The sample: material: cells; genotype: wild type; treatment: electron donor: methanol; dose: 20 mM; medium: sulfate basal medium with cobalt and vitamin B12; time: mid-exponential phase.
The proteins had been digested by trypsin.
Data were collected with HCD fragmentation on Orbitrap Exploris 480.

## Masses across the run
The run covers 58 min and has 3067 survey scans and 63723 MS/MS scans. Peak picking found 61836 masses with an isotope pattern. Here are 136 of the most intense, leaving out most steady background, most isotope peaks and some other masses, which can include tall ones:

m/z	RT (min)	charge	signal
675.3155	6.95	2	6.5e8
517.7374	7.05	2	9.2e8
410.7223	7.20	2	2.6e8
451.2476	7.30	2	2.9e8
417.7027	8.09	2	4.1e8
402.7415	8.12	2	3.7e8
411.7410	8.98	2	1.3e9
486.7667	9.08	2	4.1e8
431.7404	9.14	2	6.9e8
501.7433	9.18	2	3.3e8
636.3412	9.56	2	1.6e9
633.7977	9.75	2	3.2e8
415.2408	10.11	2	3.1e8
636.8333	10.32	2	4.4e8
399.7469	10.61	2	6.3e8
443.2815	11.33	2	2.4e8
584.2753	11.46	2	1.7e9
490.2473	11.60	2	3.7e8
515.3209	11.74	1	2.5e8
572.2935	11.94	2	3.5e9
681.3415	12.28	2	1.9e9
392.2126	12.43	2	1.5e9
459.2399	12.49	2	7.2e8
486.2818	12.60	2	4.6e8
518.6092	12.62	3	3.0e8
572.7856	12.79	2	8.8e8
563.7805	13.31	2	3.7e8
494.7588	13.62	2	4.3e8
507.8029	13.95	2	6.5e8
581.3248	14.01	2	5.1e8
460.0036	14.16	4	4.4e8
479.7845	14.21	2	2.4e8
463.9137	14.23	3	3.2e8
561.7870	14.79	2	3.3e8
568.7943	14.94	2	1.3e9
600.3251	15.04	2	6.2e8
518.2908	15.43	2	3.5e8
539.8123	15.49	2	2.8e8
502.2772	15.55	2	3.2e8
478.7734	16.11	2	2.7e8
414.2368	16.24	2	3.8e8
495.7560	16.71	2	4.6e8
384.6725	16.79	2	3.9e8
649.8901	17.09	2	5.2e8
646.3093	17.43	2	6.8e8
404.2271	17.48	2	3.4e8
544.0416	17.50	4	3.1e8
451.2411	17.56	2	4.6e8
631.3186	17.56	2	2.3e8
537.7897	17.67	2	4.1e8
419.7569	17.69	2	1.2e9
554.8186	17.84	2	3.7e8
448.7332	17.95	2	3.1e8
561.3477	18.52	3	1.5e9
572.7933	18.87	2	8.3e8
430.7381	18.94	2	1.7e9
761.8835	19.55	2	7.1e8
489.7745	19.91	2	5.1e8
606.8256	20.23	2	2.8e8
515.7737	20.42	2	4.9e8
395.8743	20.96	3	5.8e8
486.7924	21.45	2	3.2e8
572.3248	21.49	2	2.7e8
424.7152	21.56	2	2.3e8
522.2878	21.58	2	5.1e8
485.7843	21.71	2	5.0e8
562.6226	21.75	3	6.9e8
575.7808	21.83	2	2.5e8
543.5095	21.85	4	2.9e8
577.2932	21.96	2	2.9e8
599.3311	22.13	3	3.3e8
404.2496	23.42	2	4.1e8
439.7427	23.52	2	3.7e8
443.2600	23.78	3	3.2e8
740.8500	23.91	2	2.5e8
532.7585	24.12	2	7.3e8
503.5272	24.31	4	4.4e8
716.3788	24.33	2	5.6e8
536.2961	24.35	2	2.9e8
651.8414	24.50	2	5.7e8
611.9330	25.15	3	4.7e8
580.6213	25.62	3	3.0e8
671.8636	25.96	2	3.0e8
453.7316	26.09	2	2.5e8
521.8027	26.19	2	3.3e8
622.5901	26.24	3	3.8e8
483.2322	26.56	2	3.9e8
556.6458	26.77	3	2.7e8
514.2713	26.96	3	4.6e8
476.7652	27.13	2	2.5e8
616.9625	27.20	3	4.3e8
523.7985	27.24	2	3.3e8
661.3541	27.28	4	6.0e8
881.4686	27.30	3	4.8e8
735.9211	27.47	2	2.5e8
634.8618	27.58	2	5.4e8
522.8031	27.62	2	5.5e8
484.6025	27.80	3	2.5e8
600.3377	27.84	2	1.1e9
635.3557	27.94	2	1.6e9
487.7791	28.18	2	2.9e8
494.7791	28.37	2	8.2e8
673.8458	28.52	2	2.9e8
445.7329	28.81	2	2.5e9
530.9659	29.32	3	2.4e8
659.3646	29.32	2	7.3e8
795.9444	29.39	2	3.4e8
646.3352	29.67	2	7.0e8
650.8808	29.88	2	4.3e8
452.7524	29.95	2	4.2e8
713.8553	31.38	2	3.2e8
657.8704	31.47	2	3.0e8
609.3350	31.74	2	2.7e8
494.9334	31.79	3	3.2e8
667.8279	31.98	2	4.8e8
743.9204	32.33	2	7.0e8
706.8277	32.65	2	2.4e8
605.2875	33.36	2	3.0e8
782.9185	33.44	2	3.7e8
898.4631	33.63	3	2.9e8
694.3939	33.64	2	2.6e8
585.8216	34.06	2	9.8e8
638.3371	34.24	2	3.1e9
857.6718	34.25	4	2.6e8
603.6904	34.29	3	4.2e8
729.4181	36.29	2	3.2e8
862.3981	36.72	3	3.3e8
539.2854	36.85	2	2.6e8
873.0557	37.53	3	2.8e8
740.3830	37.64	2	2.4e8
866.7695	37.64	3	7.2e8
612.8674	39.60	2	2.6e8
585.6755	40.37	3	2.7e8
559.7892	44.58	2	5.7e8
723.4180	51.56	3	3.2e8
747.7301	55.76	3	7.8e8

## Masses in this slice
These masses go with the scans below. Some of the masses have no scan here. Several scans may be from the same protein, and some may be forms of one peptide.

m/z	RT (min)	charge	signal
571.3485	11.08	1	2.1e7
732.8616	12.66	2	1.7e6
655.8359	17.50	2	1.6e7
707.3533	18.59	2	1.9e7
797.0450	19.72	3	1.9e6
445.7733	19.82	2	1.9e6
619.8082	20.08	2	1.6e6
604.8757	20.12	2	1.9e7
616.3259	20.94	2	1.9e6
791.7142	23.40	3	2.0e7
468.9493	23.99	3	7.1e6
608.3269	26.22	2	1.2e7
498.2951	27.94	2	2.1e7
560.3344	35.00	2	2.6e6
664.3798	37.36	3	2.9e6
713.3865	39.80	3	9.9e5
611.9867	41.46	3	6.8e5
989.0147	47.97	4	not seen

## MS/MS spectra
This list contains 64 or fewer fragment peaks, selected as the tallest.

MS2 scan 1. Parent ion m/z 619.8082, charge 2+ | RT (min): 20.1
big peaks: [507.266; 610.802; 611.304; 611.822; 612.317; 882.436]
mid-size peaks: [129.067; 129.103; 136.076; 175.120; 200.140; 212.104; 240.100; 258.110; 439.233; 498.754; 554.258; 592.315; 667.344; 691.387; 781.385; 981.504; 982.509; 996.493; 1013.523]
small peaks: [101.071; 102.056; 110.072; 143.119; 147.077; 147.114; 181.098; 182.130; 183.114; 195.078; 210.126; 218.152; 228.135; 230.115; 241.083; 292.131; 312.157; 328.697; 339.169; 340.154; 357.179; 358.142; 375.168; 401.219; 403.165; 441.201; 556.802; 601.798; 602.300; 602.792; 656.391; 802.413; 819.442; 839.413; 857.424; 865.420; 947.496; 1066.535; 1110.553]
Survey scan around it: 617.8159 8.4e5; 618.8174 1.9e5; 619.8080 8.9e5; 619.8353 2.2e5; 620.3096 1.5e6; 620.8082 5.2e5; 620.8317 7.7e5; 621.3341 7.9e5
Rank 1: QEVTNLDTYR (0.99)
Fragment annotation: 611.304 is precursor-H2O++ iso1 | 610.802 is precursor-H2O++ | 882.436 is y7+ | 982.509 is y8+ iso1 | 981.504 is y8+ | 240.100 is b2-H2O+ | 258.110 is b2+ | 781.385 is y6+ | 136.076 is imm. Y | 175.120 is y1+ | 667.344 is y5+ | 554.258 is y4+ | 439.233 is y3+ | 230.115 is a2+ | 101.071 is a1+ | 241.083 is b2-NH3+ | 340.154 is b3-NH3+ | 1110.553 is y9+ | 441.201 is b4-NH3+ | 339.169 is b3-H2O+ | 102.056 is imm. E | 357.179 is b3+

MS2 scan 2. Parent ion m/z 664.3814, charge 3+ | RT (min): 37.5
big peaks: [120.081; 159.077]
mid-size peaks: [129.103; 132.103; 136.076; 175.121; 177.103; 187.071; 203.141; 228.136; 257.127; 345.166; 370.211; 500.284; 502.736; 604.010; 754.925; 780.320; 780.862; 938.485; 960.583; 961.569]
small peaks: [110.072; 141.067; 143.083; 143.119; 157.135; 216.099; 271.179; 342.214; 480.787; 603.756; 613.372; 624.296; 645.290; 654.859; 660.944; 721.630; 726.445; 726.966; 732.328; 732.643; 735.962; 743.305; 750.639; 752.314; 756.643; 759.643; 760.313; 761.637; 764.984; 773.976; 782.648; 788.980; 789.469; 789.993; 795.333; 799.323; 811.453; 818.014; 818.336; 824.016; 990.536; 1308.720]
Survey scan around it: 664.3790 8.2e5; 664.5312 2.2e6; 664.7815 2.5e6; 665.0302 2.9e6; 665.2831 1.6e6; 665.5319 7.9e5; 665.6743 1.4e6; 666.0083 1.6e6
Rank 1: LGGAAITVSFNPHLLPIDR (0.99)
Fragment annotation: 120.081 is imm. F | 960.583 is y8+ | 754.925 is y13++ | 500.284 is y4+ | 370.211 is b5+ | 257.127 is GGAA internal | 228.136 is b3+ | 175.121 is y1+ | 480.787 is y8++ | 1308.720 is y11+ | 811.453 is y14++ | 654.859 is y11++ | 110.072 is imm. H | 342.214 is a5+ | 143.119 is a2+ | 726.445 is y6+ | 613.372 is y5+

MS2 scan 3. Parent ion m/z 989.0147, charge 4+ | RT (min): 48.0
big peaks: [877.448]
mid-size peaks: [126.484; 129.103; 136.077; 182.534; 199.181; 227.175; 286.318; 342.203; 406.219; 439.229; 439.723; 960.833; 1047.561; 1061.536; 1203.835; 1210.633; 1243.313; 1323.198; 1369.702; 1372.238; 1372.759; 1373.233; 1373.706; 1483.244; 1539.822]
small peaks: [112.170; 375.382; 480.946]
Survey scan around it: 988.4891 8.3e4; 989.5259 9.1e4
Rank 1: LLDAGIYAAWYGLDHRHPALLPEAVYGLPELYAER (0.60)
Fragment annotation: 877.448 is y7+ | 136.077 is imm. Y | 439.229 is y7++ | 1047.561 is y9+ | 1210.633 is y10+ | 1372.238 is b25++ | 342.203 is b3+ | 227.175 is b2+ | 199.181 is a2+

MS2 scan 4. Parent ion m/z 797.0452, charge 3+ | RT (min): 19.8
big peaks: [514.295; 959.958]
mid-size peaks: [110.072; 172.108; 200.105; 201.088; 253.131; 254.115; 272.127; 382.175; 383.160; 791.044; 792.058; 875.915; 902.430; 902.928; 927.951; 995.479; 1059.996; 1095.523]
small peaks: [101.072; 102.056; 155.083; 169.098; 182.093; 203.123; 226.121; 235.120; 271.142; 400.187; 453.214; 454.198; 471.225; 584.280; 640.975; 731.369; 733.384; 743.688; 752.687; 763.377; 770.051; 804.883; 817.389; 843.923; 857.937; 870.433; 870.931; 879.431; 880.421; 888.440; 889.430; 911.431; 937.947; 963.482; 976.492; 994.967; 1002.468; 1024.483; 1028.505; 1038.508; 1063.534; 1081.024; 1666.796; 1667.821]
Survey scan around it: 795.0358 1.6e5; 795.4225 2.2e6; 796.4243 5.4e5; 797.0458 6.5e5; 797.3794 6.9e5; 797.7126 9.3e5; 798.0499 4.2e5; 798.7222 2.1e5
Rank 1: QAAEAPAPEAARPADATLM[Oxidation]EEHP (0.90)
Fragment annotation: 959.958 is y18++ | 875.915 is y16++ | 110.072 is imm. H | 995.479 is y19++ | 791.044 is precursor-H2O+++ | 201.088 is AE internal | 200.105 is b2+ | 902.928 is y17-NH3++ | 383.160 is b4-NH3+ | 253.131 is y2+ | 382.175 is y3+ | 172.108 is a2+ | 902.430 is y17-H2O++ | 1059.996 is y20++ | 254.115 is b3-NH3+ | 272.127 is AAE internal | 1095.523 is y21++ | 271.142 is b3+ | 879.431 is y8-CH4SO+ | 453.214 is b5-H2O+ | 102.056 is imm. E | 911.431 is y17++ | 963.482 is y19-CH4SO++ | 400.187 is b4+ | 454.198 is b5-NH3+ | 235.120 is y2-H2O+ | 182.093 is b2-H2O+ | 471.225 is b5+ | 101.072 is a1+ | 169.098 is AP internal | 857.937 is b18-NH3++

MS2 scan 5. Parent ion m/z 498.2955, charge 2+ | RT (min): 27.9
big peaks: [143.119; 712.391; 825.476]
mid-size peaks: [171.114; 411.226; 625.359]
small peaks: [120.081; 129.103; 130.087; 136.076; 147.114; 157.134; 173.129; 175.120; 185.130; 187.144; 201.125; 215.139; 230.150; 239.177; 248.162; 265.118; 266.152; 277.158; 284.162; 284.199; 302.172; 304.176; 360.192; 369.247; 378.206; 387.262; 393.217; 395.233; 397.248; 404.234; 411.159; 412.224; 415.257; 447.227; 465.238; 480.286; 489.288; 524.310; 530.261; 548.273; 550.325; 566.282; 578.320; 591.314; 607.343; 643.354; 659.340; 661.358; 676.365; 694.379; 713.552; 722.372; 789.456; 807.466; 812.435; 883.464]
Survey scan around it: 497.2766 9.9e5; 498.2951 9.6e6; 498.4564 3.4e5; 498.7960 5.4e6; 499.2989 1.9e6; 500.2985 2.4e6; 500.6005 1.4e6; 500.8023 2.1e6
Rank 1: GILSTIYTK (0.99)
Fragment annotation: 143.119 is a2+ | 712.391 is y6+ | 825.476 is y7+ | 171.114 is b2+ | 411.226 is y3+ | 625.359 is y5+ | 248.162 is y2+ | 284.162 is LST-H2O internal | 807.466 is y7-H2O+ | 524.310 is y4+ | 302.172 is LST internal | 201.125 is LS internal | 147.114 is y1+ | 694.379 is y6-H2O+ | 284.199 is b3+ | 129.103 is y1-H2O+ | 173.129 is LS-CO internal | 465.238 is STIY internal | 415.257 is ILST internal | 378.206 is TIY internal | 607.343 is y5-H2O+ | 393.217 is y3-H2O+ | 230.150 is y2-H2O+ | 136.076 is imm. Y | 130.087 is y1-NH3+ | 489.288 is precursor-H2O++ | 187.144 is TI-CO internal | 265.118 is YT internal | 215.139 is TI internal | 404.234 is y7-H2O++ | 304.176 is y5-H2O++ | 360.192 is TIY-H2O internal | 277.158 is IY internal

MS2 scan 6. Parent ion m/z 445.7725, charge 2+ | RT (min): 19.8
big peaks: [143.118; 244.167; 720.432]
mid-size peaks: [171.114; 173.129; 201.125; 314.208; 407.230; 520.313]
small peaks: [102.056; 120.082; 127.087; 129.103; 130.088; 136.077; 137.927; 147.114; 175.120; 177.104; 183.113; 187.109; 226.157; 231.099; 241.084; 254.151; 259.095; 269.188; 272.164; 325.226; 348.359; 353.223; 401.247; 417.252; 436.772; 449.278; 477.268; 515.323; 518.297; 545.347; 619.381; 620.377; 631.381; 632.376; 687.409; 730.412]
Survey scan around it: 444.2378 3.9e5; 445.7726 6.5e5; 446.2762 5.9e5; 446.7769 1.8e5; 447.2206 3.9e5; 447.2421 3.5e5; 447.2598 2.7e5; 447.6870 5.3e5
Rank 1: AVTVIYPK (0.99)
Fragment annotation: 143.118 is a2+ | 244.167 is y2+ | 720.432 is y6+ | 171.114 is b2+ | 520.313 is y4+ | 173.129 is VT-CO internal | 314.208 is TVI internal | 201.125 is VT internal | 407.230 is y3+ | 619.381 is y5+ | 129.103 is y1-H2O+ | 147.114 is y1+ | 254.151 is b3-H2O+ | 436.772 is precursor-H2O++ | 226.157 is y2-H2O+ | 272.164 is b3+ | 401.247 is y7-H2O++ | 136.077 is imm. Y | 130.088 is y1-NH3+ | 183.113 is VT-H2O internal | 353.223 is b4-H2O+

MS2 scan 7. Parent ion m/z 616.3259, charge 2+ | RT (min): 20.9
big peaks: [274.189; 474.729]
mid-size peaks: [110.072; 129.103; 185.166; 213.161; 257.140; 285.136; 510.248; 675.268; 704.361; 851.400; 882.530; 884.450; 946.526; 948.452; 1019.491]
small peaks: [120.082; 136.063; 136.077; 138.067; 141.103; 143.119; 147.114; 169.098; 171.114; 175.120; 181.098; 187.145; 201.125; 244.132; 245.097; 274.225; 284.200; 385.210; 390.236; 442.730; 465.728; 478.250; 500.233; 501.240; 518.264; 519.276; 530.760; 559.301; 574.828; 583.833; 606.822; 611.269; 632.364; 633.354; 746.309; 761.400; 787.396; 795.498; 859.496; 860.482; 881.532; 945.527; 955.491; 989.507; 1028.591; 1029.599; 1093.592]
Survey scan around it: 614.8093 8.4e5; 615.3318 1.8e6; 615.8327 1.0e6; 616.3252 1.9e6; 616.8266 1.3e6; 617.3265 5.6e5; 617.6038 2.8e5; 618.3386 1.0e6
Rank 1: LVAPM[Oxidation]SVEDVR (0.99)
Fragment annotation: 474.729 is y8++ | 274.189 is y2+ | 948.452 is y8+ | 213.161 is b2+ | 185.166 is a2+ | 704.361 is y6+ | 884.450 is y8-CH4SO+ | 510.248 is y9++ | 1019.491 is y9+ | 675.268 is PM[Oxidation]SVED internal | 851.400 is y7+ | 442.730 is y8-CH4SO++ | 955.491 is y9-CH4SO+ | 175.120 is y1+ | 518.264 is y4+ | 245.097 is PM[Oxidation] internal | 787.396 is y7-CH4SO+ | 284.200 is b3+ | 143.119 is VA-CO internal | 478.250 is y9-CH4SO++ | 169.098 is AP internal | 171.114 is VA internal | 465.728 is y8-H2O++ | 141.103 is AP-CO internal

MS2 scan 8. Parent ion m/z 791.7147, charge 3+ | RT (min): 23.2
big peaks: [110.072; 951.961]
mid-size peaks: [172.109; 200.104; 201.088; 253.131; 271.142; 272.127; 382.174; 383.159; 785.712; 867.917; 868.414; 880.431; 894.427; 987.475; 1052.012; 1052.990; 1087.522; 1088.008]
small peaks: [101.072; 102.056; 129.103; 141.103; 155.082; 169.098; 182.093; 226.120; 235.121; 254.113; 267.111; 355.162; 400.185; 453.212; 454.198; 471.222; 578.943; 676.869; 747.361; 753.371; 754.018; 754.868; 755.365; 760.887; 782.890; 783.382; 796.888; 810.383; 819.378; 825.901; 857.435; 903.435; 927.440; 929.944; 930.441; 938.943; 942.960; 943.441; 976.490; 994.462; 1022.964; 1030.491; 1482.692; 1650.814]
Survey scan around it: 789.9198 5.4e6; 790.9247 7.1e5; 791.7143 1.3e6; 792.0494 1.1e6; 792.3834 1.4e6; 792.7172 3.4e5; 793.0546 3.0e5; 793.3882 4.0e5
Against scan 4, this peptide measures about 15.99 Da lighter. Shared peaks include scan 4's b2+, b3+, b4+, b5+, y2+ and y3+. Shifted by that mass, divided by the ion's charge: scan 4's y16++ to 867.917, y17++ to 903.435, y18++ to 951.961, y19++ to 987.475, y20++ to 1052.012.
Rank 1: QAAEAPAPEAARPADATLMEEHP (0.99)
Fragment annotation: 951.961 is y18++ | 110.072 is imm. H | 987.475 is y19++ | 868.414 is y16++ iso1 | 785.712 is precursor-H2O+++ | 201.088 is AE internal | 1052.012 is y20++ | 894.427 is y17-H2O++ | 200.104 is b2+ | 867.917 is y16++ | 383.159 is b4-NH3+ | 382.174 is y3+ | 253.131 is y2+ | 1087.522 is y21++ | 272.127 is AAE internal | 172.109 is a2+ | 271.142 is b3+ | 903.435 is y17++ | 400.185 is b4+ | 182.093 is b2-H2O+ | 453.212 is b5-H2O+ | 169.098 is AP internal | 254.113 is b3-NH3+ | 102.056 is imm. E | 810.383 is y15-H2O++ | 454.198 is b5-NH3+ | 101.072 is a1+ | 235.121 is y2-H2O+ | 755.365 is y14++ iso1 | 471.222 is b5+ | 267.111 is EH internal | 754.868 is y14++ | 942.960 is y18-H2O++ | 857.435 is b18-H2O++ | 943.441 is y18-NH3++ | 141.103 is AP-CO internal | 355.162 is PADA internal

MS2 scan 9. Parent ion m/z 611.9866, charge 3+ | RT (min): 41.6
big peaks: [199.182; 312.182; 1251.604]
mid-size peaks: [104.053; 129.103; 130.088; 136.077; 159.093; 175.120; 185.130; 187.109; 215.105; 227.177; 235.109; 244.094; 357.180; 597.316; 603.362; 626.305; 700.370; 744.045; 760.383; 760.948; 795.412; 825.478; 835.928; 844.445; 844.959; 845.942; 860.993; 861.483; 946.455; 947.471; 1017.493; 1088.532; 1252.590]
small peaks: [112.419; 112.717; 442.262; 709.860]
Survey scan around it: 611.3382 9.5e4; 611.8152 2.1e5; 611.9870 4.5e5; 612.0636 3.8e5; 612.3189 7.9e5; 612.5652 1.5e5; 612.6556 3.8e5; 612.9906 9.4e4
Rank 1: LLDAGIYAAWYGLDHR (0.99)
Fragment annotation: 199.182 is a2+ | 312.182 is y2+ | 1251.604 is y10+ | 946.455 is y7+ | 760.383 is y6+ | 597.316 is y5+ | 1088.532 is y9+ | 1017.493 is y8+ | 159.093 is imm. W | 244.094 is DAG internal | 136.077 is imm. Y | 357.180 is LDAG internal | 626.305 is y10++ | 175.120 is y1+ | 227.177 is b2+ | 235.109 is YA internal

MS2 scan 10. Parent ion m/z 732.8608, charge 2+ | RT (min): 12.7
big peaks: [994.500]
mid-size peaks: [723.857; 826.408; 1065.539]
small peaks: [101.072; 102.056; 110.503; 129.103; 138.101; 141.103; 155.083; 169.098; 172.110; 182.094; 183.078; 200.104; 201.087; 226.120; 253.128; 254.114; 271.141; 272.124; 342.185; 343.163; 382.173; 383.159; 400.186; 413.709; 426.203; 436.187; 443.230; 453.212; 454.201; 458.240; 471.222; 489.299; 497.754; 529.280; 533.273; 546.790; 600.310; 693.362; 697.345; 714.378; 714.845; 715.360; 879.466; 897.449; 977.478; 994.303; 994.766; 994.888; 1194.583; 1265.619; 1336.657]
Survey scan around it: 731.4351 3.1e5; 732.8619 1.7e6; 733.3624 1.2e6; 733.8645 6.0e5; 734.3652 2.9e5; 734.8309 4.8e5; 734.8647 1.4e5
Relative to scan 8, the neutral mass is about 908.42 Da lighter. Shared peaks include that scan's b2+, b3+, b4+ and b5+. Moved by the same mass, divided by the ion's charge: that scan's y16++ to 413.709 (y8++ here), y18++ to 497.754 (y10++ here), y19++ to 533.273 (y11++ here).
Rank 1: QAAEAPAPEAARPAD (0.99)
Fragment annotation: 994.500 is y10+ | 826.408 is y8+ | 723.857 is precursor-H2O++ | 1065.539 is y11+ | 200.104 is b2+ | 383.159 is b4-NH3+ | 1265.619 is y13+ | 453.212 is b5-H2O+ | 1194.583 is y12+ | 272.124 is AAE internal | 413.709 is y8++ | 382.173 is b4-H2O+ | 271.141 is b3+ | 400.186 is b4+ | 201.087 is AE internal | 471.222 is b5+ | 254.114 is b3-NH3+ | 172.110 is a2+ | 897.449 is y9+ | 343.163 is AAEA internal | 497.754 is y10++ | 182.094 is b2-H2O+ | 600.310 is y6+ | 102.056 is imm. E | 533.273 is y11++ | 169.098 is AP internal | 977.478 is y10-NH3+ | 101.072 is a1+ | 443.230 is a5+ | 1336.657 is y14+ | 253.128 is b3-H2O+ | 183.078 is b2-NH3+ | 141.103 is AP-CO internal | 529.280 is y5+ | 458.240 is y4+

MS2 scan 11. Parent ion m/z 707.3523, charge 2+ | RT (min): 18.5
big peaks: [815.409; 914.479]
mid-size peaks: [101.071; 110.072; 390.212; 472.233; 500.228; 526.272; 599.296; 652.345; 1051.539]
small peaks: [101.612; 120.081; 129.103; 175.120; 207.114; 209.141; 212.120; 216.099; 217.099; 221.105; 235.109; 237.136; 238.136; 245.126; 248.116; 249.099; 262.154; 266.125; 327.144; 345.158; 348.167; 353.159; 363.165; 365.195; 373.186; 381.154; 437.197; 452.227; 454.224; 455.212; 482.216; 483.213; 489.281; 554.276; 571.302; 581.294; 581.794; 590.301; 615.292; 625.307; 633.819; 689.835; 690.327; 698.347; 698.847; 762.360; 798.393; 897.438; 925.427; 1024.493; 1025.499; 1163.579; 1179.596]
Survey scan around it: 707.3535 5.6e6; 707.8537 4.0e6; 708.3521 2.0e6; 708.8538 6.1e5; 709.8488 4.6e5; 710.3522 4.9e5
Rank 1: FSQHVYYVGASR (0.99)
Fragment annotation: 815.409 is y7+ | 914.479 is y8+ | 1051.539 is y9+ | 652.345 is y6+ | 500.228 is b4+ | 110.072 is imm. H | 526.272 is y9++ | 599.296 is b5+ | 472.233 is a4+ | 101.071 is imm. Q | 390.212 is y4+ | 489.281 is y5+ | 571.302 is a5+ | 581.794 is y10-NH3++ | 633.819 is y11++ | 120.081 is imm. F | 237.136 is HV internal | 209.141 is HV-CO internal | 762.360 is b6+ | 698.347 is precursor-H2O++ | 345.158 is b3-H2O+ | 175.120 is y1+ | 353.159 is SQH internal | 925.427 is b7+ | 207.114 is a2+ | 1179.596 is y10+ | 266.125 is QH internal | 590.301 is y10++ | 452.227 is SQHV internal | 482.216 is b4-H2O+ | 262.154 is y2+ | 625.307 is y11-NH3++ | 245.126 is y2-NH3+ | 235.109 is b2+ | 373.186 is y4-NH3+ | 1025.499 is b8+ iso1 | 365.195 is QHV internal | 1024.493 is b8+ | 363.165 is b3+ | 216.099 is SQ internal | 217.099 is b2-H2O+

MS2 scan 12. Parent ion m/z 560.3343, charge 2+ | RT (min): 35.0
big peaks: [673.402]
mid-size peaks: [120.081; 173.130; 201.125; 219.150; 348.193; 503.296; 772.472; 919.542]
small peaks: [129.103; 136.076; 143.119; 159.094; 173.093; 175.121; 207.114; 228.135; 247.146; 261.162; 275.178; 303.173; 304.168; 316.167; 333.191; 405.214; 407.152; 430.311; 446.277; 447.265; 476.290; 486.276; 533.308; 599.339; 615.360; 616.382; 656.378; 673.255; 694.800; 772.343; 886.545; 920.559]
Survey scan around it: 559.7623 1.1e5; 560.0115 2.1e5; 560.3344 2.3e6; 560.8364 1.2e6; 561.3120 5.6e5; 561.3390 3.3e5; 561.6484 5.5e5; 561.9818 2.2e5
Rank 1: SLFVGLGITGR (0.99)
Fragment annotation: 673.402 is y7+ | 772.472 is y8+ | 120.081 is imm. F | 919.542 is y9+ | 173.130 is a2+ | 503.296 is y5+ | 201.125 is b2+ | 348.193 is b3+ | 219.150 is FV-CO internal | 616.382 is y6+ | 304.168 is FVG internal | 247.146 is FV internal | 333.191 is y3+ | 446.277 is y4+ | 175.121 is y1+ | 656.378 is b7-H2O+ | 447.265 is b4+ | 261.162 is LF internal | 316.167 is y3-NH3+ | 486.276 is b5-H2O+ | 228.135 is GLG internal

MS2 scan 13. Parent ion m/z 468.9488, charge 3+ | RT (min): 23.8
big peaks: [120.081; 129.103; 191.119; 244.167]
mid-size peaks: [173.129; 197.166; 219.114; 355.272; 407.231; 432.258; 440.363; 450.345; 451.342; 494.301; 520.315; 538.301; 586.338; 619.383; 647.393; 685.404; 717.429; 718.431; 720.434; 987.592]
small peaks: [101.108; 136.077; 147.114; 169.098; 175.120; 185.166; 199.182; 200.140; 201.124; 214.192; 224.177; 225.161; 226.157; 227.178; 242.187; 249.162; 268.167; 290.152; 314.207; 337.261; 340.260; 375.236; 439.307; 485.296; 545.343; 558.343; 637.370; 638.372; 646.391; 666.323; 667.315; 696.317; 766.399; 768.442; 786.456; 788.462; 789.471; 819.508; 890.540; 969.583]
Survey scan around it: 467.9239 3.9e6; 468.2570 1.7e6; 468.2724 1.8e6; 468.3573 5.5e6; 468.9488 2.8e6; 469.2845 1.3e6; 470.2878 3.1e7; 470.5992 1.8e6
Compared with scan 6, the neutral mass is about 514.29 Da heavier. The peaks in common include scan 6's y1+, y2+, y3+, y4+, y5+ and y6+. Moved by the same mass: that scan's b2+ to 685.404 (b7+ here), b3+ to 786.456 (b8+ here).
Rank 1: AFAKPAVTVIYPK (0.99)
Fragment annotation: 120.081 is imm. F | 244.167 is y2+ | 191.119 is a2+ | 129.103 is y1-H2O+ | 219.114 is b2+ | 520.315 is y4+ | 407.231 is y3+ | 720.434 is y6+ | 586.338 is b6+ | 987.592 is y9+ | 619.383 is y5+ | 173.129 is VT-CO internal | 685.404 is b7+ | 494.301 is y9++ | 136.077 is imm. Y | 200.140 is AK internal | 201.124 is VT internal | 226.157 is y2-H2O+ | 268.167 is PAV internal | 786.456 is b8+ | 147.114 is y1+ | 768.442 is b8-H2O+ | 169.098 is PA internal | 290.152 is b3+ | 314.207 is TVI internal | 558.343 is y10++ | 819.508 is y7+ | 485.296 is y9-H2O++ | 969.583 is y9-H2O+ | 890.540 is y8+ | 101.108 is imm. K
Further peaks fit a co-eluting peptide: FAATIGLSR (2+, m/z 468.27): 175.120 is y1+ | 375.236 is y3+ | 432.258 is y4+ | 545.343 is y5+ | 646.391 is y6+ | 717.429 is y7+ | 788.462 is y8+

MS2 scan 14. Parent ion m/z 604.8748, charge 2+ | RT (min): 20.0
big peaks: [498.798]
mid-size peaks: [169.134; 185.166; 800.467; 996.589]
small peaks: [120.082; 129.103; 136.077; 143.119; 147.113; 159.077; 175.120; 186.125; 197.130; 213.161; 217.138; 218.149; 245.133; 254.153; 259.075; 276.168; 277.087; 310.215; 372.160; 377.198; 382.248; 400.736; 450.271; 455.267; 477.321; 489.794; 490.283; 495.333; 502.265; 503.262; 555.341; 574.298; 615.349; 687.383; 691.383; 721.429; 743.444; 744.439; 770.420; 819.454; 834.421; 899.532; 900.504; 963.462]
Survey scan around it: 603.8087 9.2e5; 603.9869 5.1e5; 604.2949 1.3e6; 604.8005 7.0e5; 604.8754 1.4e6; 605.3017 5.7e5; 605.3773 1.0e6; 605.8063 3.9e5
Rank 1: VLPVGKLPETR (0.99)
Fragment annotation: 498.798 is y9++ | 800.467 is y7+ | 996.589 is y9+ | 169.134 is PV-CO internal | 185.166 is a2+ | 502.265 is y4+ | 615.349 is y5+ | 555.341 is y10++ | 276.168 is y2+ | 197.130 is PV internal | 899.532 is y8+ | 213.161 is b2+ | 495.333 is PVGKL internal | 450.271 is y8++ | 400.736 is y7++ | 382.248 is PVGK internal | 743.444 is y6+ | 175.120 is y1+ | 186.125 is GK internal | 254.153 is PVG internal | 310.215 is b3+ | 489.794 is y9-H2O++ | 490.283 is y9-NH3++

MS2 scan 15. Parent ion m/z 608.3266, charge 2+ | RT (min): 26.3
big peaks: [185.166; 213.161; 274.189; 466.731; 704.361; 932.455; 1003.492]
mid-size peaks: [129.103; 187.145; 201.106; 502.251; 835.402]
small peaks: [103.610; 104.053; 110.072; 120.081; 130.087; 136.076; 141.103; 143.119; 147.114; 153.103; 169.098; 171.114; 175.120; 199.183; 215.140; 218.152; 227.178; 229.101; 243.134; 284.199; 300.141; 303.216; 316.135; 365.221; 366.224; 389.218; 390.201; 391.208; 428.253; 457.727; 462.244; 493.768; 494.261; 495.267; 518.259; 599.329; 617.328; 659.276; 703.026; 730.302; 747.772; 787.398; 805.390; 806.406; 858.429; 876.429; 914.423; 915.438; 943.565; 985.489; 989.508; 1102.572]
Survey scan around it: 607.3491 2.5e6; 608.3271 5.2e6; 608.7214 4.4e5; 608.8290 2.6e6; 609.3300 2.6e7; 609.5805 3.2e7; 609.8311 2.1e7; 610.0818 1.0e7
Compared with scan 7, this peptide measures about 16.00 Da lighter. Recurring here: that scan's b2+, b3+, y1+, y2+, y4+ and y6+. Shifted by that mass, divided by the ion's charge: scan 7's y7+ to 835.402, y8+ to 932.455, y8++ to 466.731, y9+ to 1003.492, y9++ to 502.251.
Rank 1: LVAPMSVEDVR (0.99)
Fragment annotation: 932.455 is y8+ | 466.731 is y8++ | 213.161 is b2+ | 1003.492 is y9+ | 704.361 is y6+ | 185.166 is a2+ | 274.189 is y2+ | 835.402 is y7+ | 502.251 is y9++ | 201.106 is PM-CO internal | 659.276 is PMSVED internal | 617.328 is y5+ | 284.199 is b3+ | 229.101 is PM internal | 518.259 is y4+ | 169.098 is AP internal | 141.103 is AP-CO internal | 175.120 is y1+ | 457.727 is y8-H2O++ | 143.119 is VA-CO internal | 104.053 is imm. M | 389.218 is y3+ | 316.135 is PMS internal | 171.114 is VA internal | 985.489 is y9-H2O+ | 300.141 is APM internal | 599.329 is b6+

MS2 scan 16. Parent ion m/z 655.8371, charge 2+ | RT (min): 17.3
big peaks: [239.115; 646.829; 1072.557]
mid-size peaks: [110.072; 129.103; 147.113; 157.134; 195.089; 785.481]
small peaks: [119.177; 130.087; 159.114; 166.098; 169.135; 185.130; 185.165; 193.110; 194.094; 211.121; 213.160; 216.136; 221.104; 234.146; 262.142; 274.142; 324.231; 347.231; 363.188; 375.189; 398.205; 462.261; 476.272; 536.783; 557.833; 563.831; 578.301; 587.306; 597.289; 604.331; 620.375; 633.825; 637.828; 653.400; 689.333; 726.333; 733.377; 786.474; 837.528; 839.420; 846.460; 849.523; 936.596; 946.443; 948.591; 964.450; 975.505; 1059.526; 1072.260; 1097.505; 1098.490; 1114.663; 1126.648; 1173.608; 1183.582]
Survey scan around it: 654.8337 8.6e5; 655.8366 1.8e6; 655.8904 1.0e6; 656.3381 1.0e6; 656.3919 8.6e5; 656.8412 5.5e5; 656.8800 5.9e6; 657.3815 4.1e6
Rank 1: HTPEIEQELSK (0.99)
Fragment annotation: 1072.557 is y9+ | 239.115 is b2+ | 646.829 is precursor-H2O++ | 110.072 is imm. H | 129.103 is y1-H2O+ | 147.113 is y1+ | 211.121 is a2+ | 234.146 is y2+ | 726.333 is PEIEQE internal | 1173.608 is y10+ | 130.087 is y1-NH3+ | 964.450 is b8+ | 733.377 is y6+ | 536.783 is y9++ | 216.136 is y2-H2O+ | 587.306 is y10++ | 604.331 is y5+ | 846.460 is y7+ | 347.231 is y3+ | 597.289 is PEIEQ internal | 476.272 is y4+ | 221.104 is b2-H2O+ | 689.333 is b6-H2O+ | 975.505 is y8+ | 578.301 is b5+

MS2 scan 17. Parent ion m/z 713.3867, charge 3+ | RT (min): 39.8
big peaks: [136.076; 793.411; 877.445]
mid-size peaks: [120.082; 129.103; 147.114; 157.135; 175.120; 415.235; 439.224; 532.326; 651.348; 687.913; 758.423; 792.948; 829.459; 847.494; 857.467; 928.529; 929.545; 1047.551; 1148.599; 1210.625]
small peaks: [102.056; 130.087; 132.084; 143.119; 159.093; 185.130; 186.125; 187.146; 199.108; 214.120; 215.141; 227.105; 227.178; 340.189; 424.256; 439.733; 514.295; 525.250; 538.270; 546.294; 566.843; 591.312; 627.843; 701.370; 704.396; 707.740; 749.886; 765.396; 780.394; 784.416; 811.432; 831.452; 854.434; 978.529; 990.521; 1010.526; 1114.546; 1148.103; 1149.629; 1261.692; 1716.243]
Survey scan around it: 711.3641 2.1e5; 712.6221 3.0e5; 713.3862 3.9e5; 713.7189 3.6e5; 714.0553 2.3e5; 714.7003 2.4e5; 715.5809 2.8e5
Rank 1: HPALLPEAVYGLPELYAER (0.99)
Fragment annotation: 877.445 is y7+ | 136.076 is imm. Y | 829.459 is b8+ | 928.529 is b9+ | 1148.599 is b11+ | 439.224 is y7++ | 1047.551 is y9+ | 1210.625 is y10+ | 532.326 is b5+ | 651.348 is y5+ | 758.423 is b7+ | 157.135 is AL-CO internal | 175.120 is y1+ | 415.235 is b8++ | 227.105 is PE internal | 780.394 is y6+ | 538.270 is y4+ | 185.130 is AL internal | 1261.692 is b12+ | 340.189 is LPE internal | 199.108 is PE-CO internal | 227.178 is LL internal | 990.521 is y8+ | 102.056 is imm. E | 546.294 is b10++

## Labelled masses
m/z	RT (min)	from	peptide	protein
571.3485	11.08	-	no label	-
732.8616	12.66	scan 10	QAAEAPAPEAARPAD	[Fe-S]-binding protein (A0A4P6HPM2)
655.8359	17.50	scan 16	HTPEIEQELSK	argC
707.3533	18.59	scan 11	FSQHVYYVGASR	[Fe-S]-binding protein (A0A4P6HPM2)
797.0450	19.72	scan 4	QAAEAPAPEAARPADATLM[Oxidation]EEHP	[Fe-S]-binding protein (A0A4P6HPM2)
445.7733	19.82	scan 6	AVTVIYPK	[Fe-S]-binding protein (A0A4P6HPM2)
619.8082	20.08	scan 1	QEVTNLDTYR	[Fe-S]-binding protein (A0A4P6HPM2)
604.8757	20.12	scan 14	VLPVGKLPETR	argC
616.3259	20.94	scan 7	LVAPM[Oxidation]SVEDVR	argC
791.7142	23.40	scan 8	QAAEAPAPEAARPADATLMEEHP	[Fe-S]-binding protein (A0A4P6HPM2)
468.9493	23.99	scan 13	AFAKPAVTVIYPK	[Fe-S]-binding protein (A0A4P6HPM2)
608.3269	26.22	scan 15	LVAPMSVEDVR	argC
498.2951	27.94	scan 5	GILSTIYTK	argC
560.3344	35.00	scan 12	SLFVGLGITGR	[Fe-S]-binding protein (A0A4P6HPM2)
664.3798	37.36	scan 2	LGGAAITVSFNPHLLPIDR	argC
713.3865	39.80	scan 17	HPALLPEAVYGLPELYAER	argC
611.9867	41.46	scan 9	LLDAGIYAAWYGLDHR	argC
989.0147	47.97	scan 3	LLDAGIYAAWYGLDHRHPALLPEAVYGLPELYAER (uncertain)	argC, if the peptide is right

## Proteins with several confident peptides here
- Scans 1, 4, 6, 8, 10, 11, 12 and 13: 7 peptides of [Fe-S]-binding protein (C3Y92_16350, A0A4P6HPM2, Solidesulfovibrio carbinolicus). These scans cover residues 16-49, 150-161 and 175-197 of its 197 residues.
- Scans 2, 5, 7, 9, 14, 15, 16 and 17: 7 peptides of N-acetyl-gamma-glutamyl-phosphate reductase (argC, A0A4P6HQL1, Solidesulfovibrio carbinolicus). These scans cover residues 108-142, 215-264 and 279-289 of its 350 residues. Scan 3 may belong here too.